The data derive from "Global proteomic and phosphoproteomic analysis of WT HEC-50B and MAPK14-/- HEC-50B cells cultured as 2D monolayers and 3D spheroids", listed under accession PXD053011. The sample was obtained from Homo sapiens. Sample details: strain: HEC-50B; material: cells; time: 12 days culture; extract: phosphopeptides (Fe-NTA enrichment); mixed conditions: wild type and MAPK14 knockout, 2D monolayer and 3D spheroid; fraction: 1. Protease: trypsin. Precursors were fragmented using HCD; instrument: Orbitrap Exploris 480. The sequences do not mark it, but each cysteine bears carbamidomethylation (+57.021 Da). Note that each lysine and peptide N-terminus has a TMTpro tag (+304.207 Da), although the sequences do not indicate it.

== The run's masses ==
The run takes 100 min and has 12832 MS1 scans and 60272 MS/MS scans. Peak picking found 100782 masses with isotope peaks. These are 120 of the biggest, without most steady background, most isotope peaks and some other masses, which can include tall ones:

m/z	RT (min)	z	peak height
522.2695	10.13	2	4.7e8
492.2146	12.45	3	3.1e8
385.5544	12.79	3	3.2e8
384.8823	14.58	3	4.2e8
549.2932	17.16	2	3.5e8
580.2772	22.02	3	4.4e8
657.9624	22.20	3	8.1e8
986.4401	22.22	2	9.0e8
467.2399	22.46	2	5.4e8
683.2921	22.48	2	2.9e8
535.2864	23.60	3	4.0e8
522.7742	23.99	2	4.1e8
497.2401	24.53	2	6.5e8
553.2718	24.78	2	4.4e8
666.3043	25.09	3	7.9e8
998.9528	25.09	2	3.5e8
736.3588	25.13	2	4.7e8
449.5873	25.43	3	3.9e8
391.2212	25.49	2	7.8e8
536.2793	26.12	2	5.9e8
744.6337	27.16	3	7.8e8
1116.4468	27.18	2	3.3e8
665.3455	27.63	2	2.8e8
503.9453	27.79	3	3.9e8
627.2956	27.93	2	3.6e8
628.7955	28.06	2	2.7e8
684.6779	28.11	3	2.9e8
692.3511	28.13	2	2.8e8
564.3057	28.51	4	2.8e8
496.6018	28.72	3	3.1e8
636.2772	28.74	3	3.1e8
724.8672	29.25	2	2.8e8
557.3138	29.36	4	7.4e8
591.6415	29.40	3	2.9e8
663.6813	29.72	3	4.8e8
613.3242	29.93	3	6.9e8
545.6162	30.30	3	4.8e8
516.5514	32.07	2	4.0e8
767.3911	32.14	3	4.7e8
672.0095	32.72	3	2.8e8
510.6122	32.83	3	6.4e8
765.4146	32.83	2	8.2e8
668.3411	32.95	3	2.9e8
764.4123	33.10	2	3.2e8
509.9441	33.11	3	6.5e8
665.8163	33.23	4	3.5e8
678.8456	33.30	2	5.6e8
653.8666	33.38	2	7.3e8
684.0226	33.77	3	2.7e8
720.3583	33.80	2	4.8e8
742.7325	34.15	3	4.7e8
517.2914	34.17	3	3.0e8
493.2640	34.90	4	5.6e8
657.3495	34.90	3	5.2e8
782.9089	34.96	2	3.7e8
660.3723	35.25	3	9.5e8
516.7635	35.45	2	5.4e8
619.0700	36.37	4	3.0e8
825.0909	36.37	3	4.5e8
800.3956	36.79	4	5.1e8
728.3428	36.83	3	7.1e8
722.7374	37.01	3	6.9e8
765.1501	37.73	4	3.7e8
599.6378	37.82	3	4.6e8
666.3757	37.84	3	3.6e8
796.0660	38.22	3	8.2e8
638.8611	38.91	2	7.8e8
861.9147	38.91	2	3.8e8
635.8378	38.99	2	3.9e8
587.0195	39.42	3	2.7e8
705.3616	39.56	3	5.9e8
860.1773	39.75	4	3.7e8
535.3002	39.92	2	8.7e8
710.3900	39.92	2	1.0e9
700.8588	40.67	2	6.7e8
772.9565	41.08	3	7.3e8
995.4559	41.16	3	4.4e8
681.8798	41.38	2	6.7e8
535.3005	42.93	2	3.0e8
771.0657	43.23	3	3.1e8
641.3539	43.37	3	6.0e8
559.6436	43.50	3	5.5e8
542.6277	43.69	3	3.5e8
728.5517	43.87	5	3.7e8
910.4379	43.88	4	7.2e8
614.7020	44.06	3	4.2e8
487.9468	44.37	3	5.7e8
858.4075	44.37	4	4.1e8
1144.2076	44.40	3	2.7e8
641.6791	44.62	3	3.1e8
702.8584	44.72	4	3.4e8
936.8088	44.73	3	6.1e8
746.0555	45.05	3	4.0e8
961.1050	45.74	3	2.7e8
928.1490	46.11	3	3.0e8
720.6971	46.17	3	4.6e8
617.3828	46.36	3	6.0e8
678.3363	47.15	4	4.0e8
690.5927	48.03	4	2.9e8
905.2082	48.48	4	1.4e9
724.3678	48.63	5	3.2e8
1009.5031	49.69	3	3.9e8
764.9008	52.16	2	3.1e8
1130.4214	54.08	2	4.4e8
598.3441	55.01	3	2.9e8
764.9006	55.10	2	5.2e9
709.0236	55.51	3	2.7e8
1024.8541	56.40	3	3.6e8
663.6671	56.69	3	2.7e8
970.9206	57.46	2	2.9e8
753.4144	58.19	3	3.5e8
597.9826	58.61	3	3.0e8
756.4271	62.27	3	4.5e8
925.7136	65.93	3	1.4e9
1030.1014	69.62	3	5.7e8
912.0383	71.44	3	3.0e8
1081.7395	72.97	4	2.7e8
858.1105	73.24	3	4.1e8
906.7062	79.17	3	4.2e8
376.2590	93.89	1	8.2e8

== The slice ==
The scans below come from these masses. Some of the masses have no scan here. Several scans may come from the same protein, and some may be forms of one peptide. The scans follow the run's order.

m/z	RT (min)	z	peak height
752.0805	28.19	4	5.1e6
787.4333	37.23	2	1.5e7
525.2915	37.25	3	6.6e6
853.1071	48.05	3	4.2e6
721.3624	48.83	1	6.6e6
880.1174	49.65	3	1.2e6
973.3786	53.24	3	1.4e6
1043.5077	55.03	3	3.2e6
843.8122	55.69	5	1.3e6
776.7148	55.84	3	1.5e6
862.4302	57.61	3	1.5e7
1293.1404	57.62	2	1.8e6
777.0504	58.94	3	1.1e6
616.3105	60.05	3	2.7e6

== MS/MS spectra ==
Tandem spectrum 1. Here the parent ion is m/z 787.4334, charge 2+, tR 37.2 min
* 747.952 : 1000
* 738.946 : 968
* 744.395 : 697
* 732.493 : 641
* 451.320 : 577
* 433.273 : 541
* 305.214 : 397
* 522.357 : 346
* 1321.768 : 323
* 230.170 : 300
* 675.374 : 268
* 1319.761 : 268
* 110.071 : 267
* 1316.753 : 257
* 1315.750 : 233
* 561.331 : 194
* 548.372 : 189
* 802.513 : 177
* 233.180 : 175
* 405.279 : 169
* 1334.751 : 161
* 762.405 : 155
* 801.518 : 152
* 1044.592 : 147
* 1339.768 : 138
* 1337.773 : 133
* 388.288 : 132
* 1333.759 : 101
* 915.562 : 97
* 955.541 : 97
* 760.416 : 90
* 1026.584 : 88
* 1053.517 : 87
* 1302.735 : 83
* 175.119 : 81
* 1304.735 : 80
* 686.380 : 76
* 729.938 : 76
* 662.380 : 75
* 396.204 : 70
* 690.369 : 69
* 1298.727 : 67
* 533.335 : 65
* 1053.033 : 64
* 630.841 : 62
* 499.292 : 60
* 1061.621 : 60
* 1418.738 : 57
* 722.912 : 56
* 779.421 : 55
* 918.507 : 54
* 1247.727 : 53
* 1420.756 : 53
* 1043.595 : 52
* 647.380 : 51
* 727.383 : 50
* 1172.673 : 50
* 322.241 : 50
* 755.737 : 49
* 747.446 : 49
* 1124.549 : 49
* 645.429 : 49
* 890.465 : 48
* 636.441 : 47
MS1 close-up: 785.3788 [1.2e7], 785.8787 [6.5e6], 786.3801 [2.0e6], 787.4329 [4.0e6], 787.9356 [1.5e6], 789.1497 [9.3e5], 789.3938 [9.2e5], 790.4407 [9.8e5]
Ion assignments: 451.32 = y1+ +K, 522.36 = y2+ +A, 732.49 = y4+ +PL, 433.27 = b1+ +Q, 561.33 = b2+ +Q, 675.37 = b3+ +N, 801.52 = y5-H3PO4+, 915.56 = y6-H3PO4+, 744.40 = b4-H3PO4+, 405.28 = a1+, 533.34 = a2+, 647.38 = a3+, 305.21 = whole tag
Assignment: QQNS[Phospho]PLAK (prob. 85%)
Source protein: Misshapen-like kinase 1 (MINK1, Q8N4C8)

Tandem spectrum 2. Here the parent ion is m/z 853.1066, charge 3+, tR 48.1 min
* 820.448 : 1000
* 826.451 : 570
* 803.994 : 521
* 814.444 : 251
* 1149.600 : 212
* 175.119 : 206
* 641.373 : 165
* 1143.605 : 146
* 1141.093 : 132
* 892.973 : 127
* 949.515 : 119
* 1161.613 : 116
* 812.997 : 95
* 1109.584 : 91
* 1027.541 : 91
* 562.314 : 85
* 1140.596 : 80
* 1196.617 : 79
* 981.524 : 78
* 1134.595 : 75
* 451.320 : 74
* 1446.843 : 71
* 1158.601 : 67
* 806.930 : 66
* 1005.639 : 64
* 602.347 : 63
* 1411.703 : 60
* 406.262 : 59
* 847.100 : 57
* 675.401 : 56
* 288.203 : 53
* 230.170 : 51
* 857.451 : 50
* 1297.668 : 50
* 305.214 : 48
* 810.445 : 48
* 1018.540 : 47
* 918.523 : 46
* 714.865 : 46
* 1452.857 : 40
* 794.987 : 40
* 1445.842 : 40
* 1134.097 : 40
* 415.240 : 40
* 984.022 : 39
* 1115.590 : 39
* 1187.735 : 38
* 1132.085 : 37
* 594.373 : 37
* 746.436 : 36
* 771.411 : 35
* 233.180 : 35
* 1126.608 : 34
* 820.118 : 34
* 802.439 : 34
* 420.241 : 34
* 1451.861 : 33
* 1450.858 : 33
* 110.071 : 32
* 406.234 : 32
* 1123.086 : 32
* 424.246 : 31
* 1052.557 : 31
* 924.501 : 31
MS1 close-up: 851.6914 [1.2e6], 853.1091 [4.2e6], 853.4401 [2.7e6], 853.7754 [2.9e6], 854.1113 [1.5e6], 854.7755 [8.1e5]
Ion assignments: 175.12 = y1+ +R, 641.37 = y6+, 1126.61 = y12+, 714.87 = y15++ +NTS, 771.41 = y16++ +L, 806.93 = y17++ +A, 857.45 = y18++ +T, 892.97 = y19++ +A, 949.52 = y20++ +I, 406.26 = b1+ +T, 924.50 = y9-NH3+, 981.52 = y10-NH3+, 1052.56 = y11-NH3+, 1109.58 = y12-NH3+, 1196.62 = y13-NH3+, 1297.67 = y14-NH3+, 1411.70 = y15-NH3+, 984.02 = y21-H3PO4++, 1027.54 = y22-H3PO4++, 562.31 = b3-H3PO4+, 675.40 = b4-H3PO4+, 746.44 = b5-H3PO4+, 918.52 = b7-H3PO4+, 820.45 = p-H3PO4+++, 847.10 = p-H2O+++, 305.21 = whole tag
Assignment: TSS[Phospho]IATALNTSGAGGSRPAQAVR (prob. 85%) or TS[Phospho]SIATALNTSGAGGSRPAQAVR (prob. 15%)
The doubt is over which residue is modified.
Source protein: Misshapen-like kinase 1 (MINK1, Q8N4C8)

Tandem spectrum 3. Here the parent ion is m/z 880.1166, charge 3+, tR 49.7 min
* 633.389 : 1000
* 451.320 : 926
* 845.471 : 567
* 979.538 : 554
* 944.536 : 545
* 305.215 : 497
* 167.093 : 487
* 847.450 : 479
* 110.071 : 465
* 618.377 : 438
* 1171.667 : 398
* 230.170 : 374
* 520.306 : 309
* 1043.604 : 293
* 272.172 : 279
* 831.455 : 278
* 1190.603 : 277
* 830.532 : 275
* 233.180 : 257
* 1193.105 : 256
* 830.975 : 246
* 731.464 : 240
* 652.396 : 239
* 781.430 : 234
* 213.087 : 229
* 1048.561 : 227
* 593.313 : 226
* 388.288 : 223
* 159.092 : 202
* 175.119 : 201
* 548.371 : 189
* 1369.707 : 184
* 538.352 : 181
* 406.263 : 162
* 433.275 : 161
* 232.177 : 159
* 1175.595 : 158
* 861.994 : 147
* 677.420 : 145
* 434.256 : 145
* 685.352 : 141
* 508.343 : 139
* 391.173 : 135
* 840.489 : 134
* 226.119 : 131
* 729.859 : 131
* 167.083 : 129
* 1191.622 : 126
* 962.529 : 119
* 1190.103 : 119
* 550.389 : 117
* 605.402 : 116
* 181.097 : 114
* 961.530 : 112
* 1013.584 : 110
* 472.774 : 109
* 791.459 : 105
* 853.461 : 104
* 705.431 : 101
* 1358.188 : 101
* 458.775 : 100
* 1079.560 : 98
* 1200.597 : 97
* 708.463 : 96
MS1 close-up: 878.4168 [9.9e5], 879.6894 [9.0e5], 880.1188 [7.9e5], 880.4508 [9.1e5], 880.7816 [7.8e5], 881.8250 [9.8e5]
Ion assignments: 451.32 = y1+ +K, 538.35 = y2+ +S, 652.40 = y3+ +N, 979.54 = y6+ +PTE, 406.26 = b1+ +T, 520.31 = b2+ +N, 633.39 = b3+ +L, 845.47 = b5+ +PD, 944.54 = b6+ +V, 1043.60 = b7+ +V, 1171.67 = b8+ +Q, 961.53 = y6-H2O+, 1048.56 = y7-H3PO4+, 593.31 = y8-H3PO4++, 1369.71 = y10-H3PO4+, 685.35 = y10-H3PO4++, 213.09 = internal PD, 226.12 = internal QP, 110.07 = immonium H, 305.22 = whole tag, 962.53 = y6-H2O+ 13C
Assignment: TNLPDVVQPSHS[Phospho]PTENSK (prob. 99%)
Source protein: Misshapen-like kinase 1 (MINK1, Q8N4C8)

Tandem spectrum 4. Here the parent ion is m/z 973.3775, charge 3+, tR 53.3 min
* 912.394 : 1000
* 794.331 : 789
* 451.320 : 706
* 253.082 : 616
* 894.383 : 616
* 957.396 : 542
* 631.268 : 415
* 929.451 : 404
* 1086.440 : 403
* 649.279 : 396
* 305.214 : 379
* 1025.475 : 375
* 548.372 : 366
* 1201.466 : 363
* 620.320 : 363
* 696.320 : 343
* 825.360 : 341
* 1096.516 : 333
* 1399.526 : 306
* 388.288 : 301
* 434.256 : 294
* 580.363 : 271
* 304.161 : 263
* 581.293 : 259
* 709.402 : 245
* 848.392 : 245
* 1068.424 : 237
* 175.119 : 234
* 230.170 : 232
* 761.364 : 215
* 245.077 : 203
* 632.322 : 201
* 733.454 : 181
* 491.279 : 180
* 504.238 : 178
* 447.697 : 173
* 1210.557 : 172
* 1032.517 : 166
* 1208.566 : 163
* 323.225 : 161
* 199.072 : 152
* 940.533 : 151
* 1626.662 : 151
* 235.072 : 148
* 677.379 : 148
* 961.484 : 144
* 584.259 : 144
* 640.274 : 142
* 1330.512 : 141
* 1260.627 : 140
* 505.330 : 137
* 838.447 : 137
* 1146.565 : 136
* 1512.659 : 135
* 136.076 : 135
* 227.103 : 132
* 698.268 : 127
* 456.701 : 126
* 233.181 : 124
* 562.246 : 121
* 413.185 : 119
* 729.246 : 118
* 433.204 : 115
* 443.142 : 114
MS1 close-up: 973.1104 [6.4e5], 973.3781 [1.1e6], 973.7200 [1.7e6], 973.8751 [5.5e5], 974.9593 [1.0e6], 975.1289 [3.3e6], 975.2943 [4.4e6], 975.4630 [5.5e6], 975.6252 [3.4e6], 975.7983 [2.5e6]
Ion assignments: 175.12 = y1+ +R, 304.16 = y2+ +E, 433.20 = y3+ +E, 562.25 = y4+ +E, 729.25 = y5+ +S[Phospho], 434.26 = b1+ +E, 581.29 = b2+ +M[Oxidation], 696.32 = b3+ +D, 825.36 = b4+ +E, 912.39 = b5+ +S, 1025.48 = b6+ +L, 1096.52 = b7+ +A, 1210.56 = b8+ +N, 631.27 = y5-H3PO4+, 794.33 = y6-H3PO4+, 957.40 = y7-H3PO4+, 1086.44 = y8-H3PO4+, 1201.47 = y9-H3PO4+, 1330.51 = y10-H3PO4+, 632.32 = b3-CH4SO+, 761.36 = b4-CH4SO+, 848.39 = b5-CH4SO+, 894.38 = b5-H2O+, 961.48 = b6-CH4SO+, 1032.52 = b7-CH4SO+, 1146.57 = b8-CH4SO+, 245.08 = internal DE, 136.08 = immonium Y, 305.21 = whole tag
Assignment: EM[Oxidation]DESLANLS[Phospho]EDEYYS[Phospho]EEER (prob. 99%)
Source protein: Lysine-specific histone demethylase 1A (KDM1A, O60341)

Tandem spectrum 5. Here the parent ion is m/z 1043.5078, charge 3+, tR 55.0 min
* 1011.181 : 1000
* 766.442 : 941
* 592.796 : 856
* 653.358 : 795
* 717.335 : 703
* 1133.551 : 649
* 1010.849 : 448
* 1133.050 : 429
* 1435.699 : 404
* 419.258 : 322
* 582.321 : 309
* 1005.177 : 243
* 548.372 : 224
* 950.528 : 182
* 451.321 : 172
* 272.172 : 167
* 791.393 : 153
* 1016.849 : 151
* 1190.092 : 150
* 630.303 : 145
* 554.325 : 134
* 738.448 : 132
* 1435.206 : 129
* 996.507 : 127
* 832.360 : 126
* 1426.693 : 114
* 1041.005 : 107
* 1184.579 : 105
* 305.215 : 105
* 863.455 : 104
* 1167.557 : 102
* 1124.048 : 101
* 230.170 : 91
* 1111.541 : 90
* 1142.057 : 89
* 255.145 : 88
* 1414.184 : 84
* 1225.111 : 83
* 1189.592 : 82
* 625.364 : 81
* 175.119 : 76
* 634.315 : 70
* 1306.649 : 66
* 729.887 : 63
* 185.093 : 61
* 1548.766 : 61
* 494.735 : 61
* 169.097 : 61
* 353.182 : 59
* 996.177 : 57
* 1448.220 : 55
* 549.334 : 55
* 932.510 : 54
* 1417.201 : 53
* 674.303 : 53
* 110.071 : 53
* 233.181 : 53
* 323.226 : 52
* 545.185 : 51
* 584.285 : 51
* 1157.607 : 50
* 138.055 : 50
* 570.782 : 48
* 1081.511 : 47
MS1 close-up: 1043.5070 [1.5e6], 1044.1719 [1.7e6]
Ion assignments: 175.12 = y1+ +R, 272.17 = y2+ +P, 630.30 = y5+ +PCT, 717.34 = y6+ +S, 832.36 = y7+ +D, 494.74 = y8++ +R, 1184.58 = y10+ +PV, 592.80 = y10++, 419.26 = b1+ +N, 582.32 = b2+ +Y, 653.36 = b3+ +A, 766.44 = b4+ +L, 950.53 = b6+ +PS, 255.15 = y2-NH3+, 1167.56 = y10-NH3+, 584.29 = y10-NH3++, 634.32 = y11-H3PO4++, 674.30 = y11-H2O++, 791.39 = y15-H3PO4++, 1041.01 = y20-H3PO4++, 1133.05 = y22-H3PO4++, 1189.59 = y23-H3PO4++, 1225.11 = y24-H3PO4++, 1306.65 = y25-H3PO4++, 932.51 = b6-H2O+, 1157.61 = b20-H3PO4++, 554.33 = a2+, 625.36 = a3+, 738.45 = a4+, 1010.85 = p-H3PO4+++, 169.10 = internal PA, 185.09 = internal PS, 353.18 = internal PSPA, 305.22 = whole tag, 1011.18 = p-H3PO4+++ 13C, 1133.55 = y22-H3PO4++ 13C, 1190.09 = y23-H3PO4++ 13C
Assignment: NYALPSPATTEGGSLT[Phospho]PVRDSPCTPR (prob. 90%) or NYALPSPATTEGGS[Phospho]LTPVRDSPCTPR (prob. 5%)
The doubt is over which residue is modified.
Source protein: Regulatory-associated protein of mTOR (RPTOR, Q8N122)

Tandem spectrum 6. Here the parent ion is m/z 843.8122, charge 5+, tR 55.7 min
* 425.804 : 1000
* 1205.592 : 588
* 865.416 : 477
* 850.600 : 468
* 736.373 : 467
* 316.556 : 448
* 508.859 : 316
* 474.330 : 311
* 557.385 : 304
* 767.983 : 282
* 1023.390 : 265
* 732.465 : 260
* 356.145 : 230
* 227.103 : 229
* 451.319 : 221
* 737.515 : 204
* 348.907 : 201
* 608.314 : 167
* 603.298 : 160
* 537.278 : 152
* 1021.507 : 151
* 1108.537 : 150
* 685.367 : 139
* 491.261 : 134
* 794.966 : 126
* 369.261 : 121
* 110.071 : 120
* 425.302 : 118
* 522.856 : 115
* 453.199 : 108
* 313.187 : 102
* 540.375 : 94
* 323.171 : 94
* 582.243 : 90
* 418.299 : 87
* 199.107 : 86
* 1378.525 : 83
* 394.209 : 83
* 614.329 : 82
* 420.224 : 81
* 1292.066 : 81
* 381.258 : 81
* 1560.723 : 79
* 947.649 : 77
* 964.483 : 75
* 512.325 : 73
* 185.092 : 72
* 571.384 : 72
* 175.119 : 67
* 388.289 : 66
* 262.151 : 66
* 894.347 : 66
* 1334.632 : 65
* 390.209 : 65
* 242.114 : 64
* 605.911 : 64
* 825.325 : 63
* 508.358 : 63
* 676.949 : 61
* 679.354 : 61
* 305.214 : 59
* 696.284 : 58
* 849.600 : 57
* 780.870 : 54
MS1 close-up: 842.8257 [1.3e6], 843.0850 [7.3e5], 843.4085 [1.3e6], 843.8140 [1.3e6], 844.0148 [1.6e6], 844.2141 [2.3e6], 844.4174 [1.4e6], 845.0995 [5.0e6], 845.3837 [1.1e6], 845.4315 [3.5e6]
Ion assignments: 175.12 = y1+ +R, 262.15 = y2+ +S, 390.21 = y3+ +Q, 537.28 = y4+ +F, 608.31 = y5+ +A, 679.35 = y6+ +A, 736.37 = y7+ +G, 865.42 = y8+ +E, 964.48 = y9+ +V, 1021.51 = y10+ +G, 1108.54 = y11+ +S, 1205.59 = y12+ +P, 603.30 = y12++, 1334.63 = y13+ +E, 1560.72 = y15+ +PE, 780.87 = y15++, 737.52 = b1+ +K, 369.26 = b1++, 850.60 = b2+ +L, 425.80 = b2++, 947.65 = b3+ +P, 474.33 = b3++, 522.86 = b4++ +P, 571.38 = b5++ +P, 732.47 = b8++ +PPQ, 767.98 = b9++ +A, 1292.07 = y24-H3PO4++, 185.09 = internal PS, 199.11 = internal PE-CO, 227.10 = internal PE, 242.11 = internal PSG, 323.17 = internal PPQ, 356.15 = internal PEE, 394.21 = internal PPQA, 420.22 = internal PPPQ, 453.20 = internal PPEE, 491.26 = internal PPPQA, 582.24 = internal PPEEE, 614.33 = internal PPPPPQ, 696.28 = internal PPEEEN, 305.21 = whole tag
Assignment: KLPPPPPQAPPEEENES[Phospho]EPEEPSGVEGAAFQSR (prob. 99%)
Source protein: Lysine-specific histone demethylase 1A (KDM1A, O60341)

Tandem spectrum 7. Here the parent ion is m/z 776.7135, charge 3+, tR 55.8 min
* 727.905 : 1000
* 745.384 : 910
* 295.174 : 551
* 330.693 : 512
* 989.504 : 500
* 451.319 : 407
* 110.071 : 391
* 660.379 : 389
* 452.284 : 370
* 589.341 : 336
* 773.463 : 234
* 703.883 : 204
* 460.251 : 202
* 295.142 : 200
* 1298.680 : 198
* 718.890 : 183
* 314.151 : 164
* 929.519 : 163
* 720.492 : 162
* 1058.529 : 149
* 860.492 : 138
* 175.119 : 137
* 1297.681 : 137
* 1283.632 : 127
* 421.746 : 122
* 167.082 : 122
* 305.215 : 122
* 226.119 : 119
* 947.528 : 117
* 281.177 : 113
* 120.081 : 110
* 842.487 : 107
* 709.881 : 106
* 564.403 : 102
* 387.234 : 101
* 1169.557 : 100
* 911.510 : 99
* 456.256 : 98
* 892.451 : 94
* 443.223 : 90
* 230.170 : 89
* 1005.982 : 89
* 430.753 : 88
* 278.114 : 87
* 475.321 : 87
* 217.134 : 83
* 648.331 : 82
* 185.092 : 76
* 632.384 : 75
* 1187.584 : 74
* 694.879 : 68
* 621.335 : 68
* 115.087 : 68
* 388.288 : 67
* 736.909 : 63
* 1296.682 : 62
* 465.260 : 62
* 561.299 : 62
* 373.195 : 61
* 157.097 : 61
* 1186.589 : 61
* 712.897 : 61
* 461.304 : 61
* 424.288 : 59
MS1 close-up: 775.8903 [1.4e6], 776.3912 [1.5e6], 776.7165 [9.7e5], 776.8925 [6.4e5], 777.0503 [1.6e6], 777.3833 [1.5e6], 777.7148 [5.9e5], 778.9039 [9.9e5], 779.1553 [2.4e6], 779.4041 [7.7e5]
Ion assignments: 175.12 = y1+ +R, 460.25 = y4+ +PTS, 561.30 = y5+ +T, 648.33 = y6+ +S, 745.38 = y7+ +P, 373.20 = y7++, 892.45 = y8+ +F, 989.50 = y9+ +P, 452.28 = b1+ +F, 589.34 = b2+ +H, 295.17 = b2++, 660.38 = b3+ +A, 330.69 = b3++, 773.46 = b4+ +L, 387.23 = b4++, 860.49 = b5+ +S, 430.75 = b5++, 947.53 = b6+ +S, 443.22 = y4-NH3+, 1058.53 = y10-H3PO4+, 1186.59 = y11-H3PO4+, 1283.63 = y12-H3PO4+, 842.49 = b5-H2O+, 421.75 = b5-H2O++, 929.52 = b6-H2O+, 465.26 = b6-H2O++, 621.34 = b9-H3PO4++, 424.29 = a1+, 632.38 = a3+, 157.10 = internal SP-CO, 167.08 = internal SP-H2O, 185.09 = internal SP, 226.12 = internal PQ, 110.07 = immonium H, 120.08 = immonium F, 305.22 = whole tag, 1187.58 = y11-H3PO4+ 13C
Assignment: FHALSSPQS[Phospho]PFPSTPTSR (prob. 95%)
Source protein: Signal-induced proliferation-associated 1-like protein 1 (SIPA1L1, O43166)

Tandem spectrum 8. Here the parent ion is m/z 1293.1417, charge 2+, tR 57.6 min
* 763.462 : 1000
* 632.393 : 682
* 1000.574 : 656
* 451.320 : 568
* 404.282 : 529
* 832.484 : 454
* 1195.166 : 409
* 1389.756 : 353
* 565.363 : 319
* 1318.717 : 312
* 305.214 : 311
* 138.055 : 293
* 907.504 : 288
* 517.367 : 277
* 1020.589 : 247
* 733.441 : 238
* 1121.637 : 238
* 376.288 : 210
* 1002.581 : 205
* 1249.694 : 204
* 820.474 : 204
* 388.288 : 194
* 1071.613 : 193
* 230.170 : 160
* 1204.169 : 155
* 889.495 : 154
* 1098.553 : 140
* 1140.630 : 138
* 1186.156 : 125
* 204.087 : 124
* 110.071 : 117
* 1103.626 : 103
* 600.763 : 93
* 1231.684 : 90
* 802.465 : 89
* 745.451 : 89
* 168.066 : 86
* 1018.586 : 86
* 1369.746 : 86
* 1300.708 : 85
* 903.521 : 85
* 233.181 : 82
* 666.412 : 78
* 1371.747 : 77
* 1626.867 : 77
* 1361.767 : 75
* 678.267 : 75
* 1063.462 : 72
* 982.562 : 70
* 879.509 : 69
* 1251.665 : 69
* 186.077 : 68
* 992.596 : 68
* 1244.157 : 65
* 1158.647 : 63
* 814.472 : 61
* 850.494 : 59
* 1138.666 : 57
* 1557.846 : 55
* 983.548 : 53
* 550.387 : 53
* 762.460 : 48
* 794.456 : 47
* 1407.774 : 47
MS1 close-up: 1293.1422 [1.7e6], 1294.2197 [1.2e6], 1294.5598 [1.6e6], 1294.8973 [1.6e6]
Ion assignments: 451.32 = y1+ +K, 565.36 = y2+ +N, 666.41 = y3+ +T, 763.46 = y4+ +P, 1098.55 = y7+ +PAS[Phospho], 404.28 = b1+ +V, 517.37 = b2+ +L, 632.39 = b3+ +D, 733.44 = b4+ +T, 820.47 = b5+ +S, 907.50 = b6+ +S, 1020.59 = b7+ +L, 1121.64 = b8+ +T, 1249.69 = b9+ +Q, 745.45 = y4-H2O+, 832.48 = y5-H3PO4+, 903.52 = y6-H3PO4+, 1000.57 = y7-H3PO4+, 1071.61 = y8-H3PO4+, 802.47 = b5-H2O+, 889.50 = b6-H2O+, 1002.58 = b7-H2O+, 1103.63 = b8-H2O+, 1231.68 = b9-H2O+, 1318.72 = b10-H3PO4+, 1389.76 = b11-H3PO4+, 1557.85 = b13-H3PO4+, 376.29 = a1+, 879.51 = a6+, 992.60 = a7+, 1244.16 = p-H3PO4++, 305.21 = whole tag
Assignment: VLDTSSLTQS[Phospho]APAS[Phospho]PTNK (prob. 95%)
Source protein: Regulatory-associated protein of mTOR (RPTOR, Q8N122)

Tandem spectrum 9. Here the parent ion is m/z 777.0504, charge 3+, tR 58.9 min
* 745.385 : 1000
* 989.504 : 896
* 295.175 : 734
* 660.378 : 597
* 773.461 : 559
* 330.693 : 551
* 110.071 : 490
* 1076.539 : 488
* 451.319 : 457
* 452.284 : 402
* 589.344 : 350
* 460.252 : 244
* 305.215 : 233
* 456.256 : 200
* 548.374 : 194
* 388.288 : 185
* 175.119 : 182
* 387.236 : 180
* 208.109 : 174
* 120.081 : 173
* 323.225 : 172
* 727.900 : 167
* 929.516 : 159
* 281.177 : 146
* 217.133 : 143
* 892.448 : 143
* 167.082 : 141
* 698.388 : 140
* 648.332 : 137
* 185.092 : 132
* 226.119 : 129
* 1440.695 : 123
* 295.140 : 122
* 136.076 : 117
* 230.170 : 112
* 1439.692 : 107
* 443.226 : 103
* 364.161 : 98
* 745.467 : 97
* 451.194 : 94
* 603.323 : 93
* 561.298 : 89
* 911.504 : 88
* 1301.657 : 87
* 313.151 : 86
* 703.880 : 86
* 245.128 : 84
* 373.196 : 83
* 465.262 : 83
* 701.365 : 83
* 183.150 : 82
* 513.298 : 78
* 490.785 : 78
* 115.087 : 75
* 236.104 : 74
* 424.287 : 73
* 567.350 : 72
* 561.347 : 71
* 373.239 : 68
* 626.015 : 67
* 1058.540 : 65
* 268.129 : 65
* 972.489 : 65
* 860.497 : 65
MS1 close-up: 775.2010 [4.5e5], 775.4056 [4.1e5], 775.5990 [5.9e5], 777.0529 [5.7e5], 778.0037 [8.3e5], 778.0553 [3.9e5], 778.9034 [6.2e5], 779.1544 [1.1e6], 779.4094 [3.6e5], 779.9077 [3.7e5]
Ion assignments: 175.12 = y1+ +R, 460.25 = y4+ +PTS, 561.30 = y5+ +T, 648.33 = y6+ +S, 745.39 = y7+ +P, 373.20 = y7++, 892.45 = y8+ +F, 989.50 = y9+ +P, 1076.54 = y10+ +S, 1301.66 = y12+ +PQ, 452.28 = b1+ +F, 589.34 = b2+ +H, 295.18 = b2++, 660.38 = b3+ +A, 330.69 = b3++, 773.46 = b4+ +L, 387.24 = b4++, 860.50 = b5+ +S, 245.13 = y2-NH3+, 443.23 = y4-NH3+, 972.49 = y9-NH3+, 929.52 = b6-H3PO4+, 465.26 = b6-H3PO4++, 424.29 = a1+, 561.35 = a2+, 745.47 = a4+, 167.08 = internal SP-H2O, 185.09 = internal SP, 226.12 = internal PQ, 295.14 = internal PQS-H2O, 313.15 = internal PQS, 110.07 = immonium H, 120.08 = immonium F, 305.22 = whole tag
Assignment: FHALSS[Phospho]PQSPFPSTPTSR isolated at M+1 (prob. 98%)
Source protein: Signal-induced proliferation-associated 1-like protein 1 (SIPA1L1, O43166)

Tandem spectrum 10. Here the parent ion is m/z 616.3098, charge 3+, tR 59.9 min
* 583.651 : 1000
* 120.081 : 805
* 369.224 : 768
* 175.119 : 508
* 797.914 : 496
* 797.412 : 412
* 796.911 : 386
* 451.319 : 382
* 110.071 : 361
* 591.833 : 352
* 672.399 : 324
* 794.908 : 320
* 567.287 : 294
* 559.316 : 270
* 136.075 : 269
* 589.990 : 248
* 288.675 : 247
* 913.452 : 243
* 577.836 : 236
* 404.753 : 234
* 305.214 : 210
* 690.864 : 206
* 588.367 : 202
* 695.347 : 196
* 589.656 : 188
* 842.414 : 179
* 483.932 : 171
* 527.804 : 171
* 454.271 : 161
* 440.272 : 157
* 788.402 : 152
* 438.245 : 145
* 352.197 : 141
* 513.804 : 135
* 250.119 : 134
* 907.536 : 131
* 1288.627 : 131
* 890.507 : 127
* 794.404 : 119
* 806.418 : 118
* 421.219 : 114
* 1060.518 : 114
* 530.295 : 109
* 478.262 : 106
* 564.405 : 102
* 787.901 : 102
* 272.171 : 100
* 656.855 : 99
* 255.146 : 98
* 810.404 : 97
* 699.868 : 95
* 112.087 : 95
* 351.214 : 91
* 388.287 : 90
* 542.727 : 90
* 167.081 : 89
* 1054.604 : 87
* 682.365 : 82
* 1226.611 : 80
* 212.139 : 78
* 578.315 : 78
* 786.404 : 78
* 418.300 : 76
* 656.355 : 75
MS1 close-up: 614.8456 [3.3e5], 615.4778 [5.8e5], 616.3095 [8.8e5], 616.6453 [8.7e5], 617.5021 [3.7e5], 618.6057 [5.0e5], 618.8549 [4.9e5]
Ion assignments: 175.12 = y1+ +R, 272.17 = y2+ +P, 369.22 = y3+ +P, 288.68 = b2++ +RD, 907.54 = b5+ +LFA, 454.27 = b5++, 1054.60 = b6+ +F, 527.80 = b6++, 591.83 = b7++ +Q, 656.36 = b8++ +E, 255.15 = y2-NH3+, 351.21 = y3-H2O+, 352.20 = y3-NH3+, 438.25 = y4-H3PO4+, 567.29 = y5-H3PO4+, 695.35 = y6-H3PO4+, 842.41 = y7-H3PO4+, 913.45 = y8-H3PO4+, 1060.52 = y9-H3PO4+, 1288.63 = y11-H3PO4+, 559.32 = b2-NH3+, 672.40 = b3-NH3+, 890.51 = b5-NH3+, 690.86 = b9-H3PO4++, 583.65 = p-H3PO4+++, 112.09 = immonium R-NH3, 120.08 = immonium F, 305.21 = whole tag, 656.86 = b8++ 13C
Assignment: RDLFAFQES[Phospho]PPR (prob. 99%)
Source protein: Serine/threonine-protein kinase Nek4 (NEK4, P51957)

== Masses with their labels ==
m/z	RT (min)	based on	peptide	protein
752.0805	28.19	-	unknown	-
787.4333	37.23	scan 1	QQNS[Phospho]PLAK	MINK1
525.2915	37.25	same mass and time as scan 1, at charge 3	QQNS[Phospho]PLAK	MINK1
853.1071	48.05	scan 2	TSS[Phospho]IATALNTSGAGGSRPAQAVR (site uncertain)	MINK1
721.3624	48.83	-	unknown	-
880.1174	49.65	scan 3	TNLPDVVQPSHS[Phospho]PTENSK	MINK1
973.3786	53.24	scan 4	EM[Oxidation]DESLANLS[Phospho]EDEYYS[Phospho]EEER	KDM1A
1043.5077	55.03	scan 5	NYALPSPATTEGGSLT[Phospho]PVRDSPCTPR (site uncertain)	RPTOR
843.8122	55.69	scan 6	KLPPPPPQAPPEEENES[Phospho]EPEEPSGVEGAAFQSR	KDM1A
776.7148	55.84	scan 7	FHALSSPQS[Phospho]PFPSTPTSR	SIPA1L1
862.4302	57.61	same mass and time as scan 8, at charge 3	VLDTSSLTQS[Phospho]APAS[Phospho]PTNK	RPTOR
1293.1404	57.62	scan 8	VLDTSSLTQS[Phospho]APAS[Phospho]PTNK	RPTOR
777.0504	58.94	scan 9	FHALSS[Phospho]PQSPFPSTPTSR isolated at M+1	SIPA1L1
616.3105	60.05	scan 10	RDLFAFQES[Phospho]PPR	NEK4

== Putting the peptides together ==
- Scans 1, 2 and 3: 3 peptides of Misshapen-like kinase 1 (MINK1, Q8N4C8). These scans cover residues 532-539, 672-694 and 907-924 of its 1332 residues.
- Scans 4 and 6: 2 peptides of Lysine-specific histone demethylase 1A (KDM1A, O60341). These scans cover residues 122-141 and 150-182 of its 852 residues.
- Scans 5 and 8: 2 peptides of Regulatory-associated protein of mTOR (RPTOR, Q8N122). These scans cover residues 691-716 and 850-867 of its 1335 residues.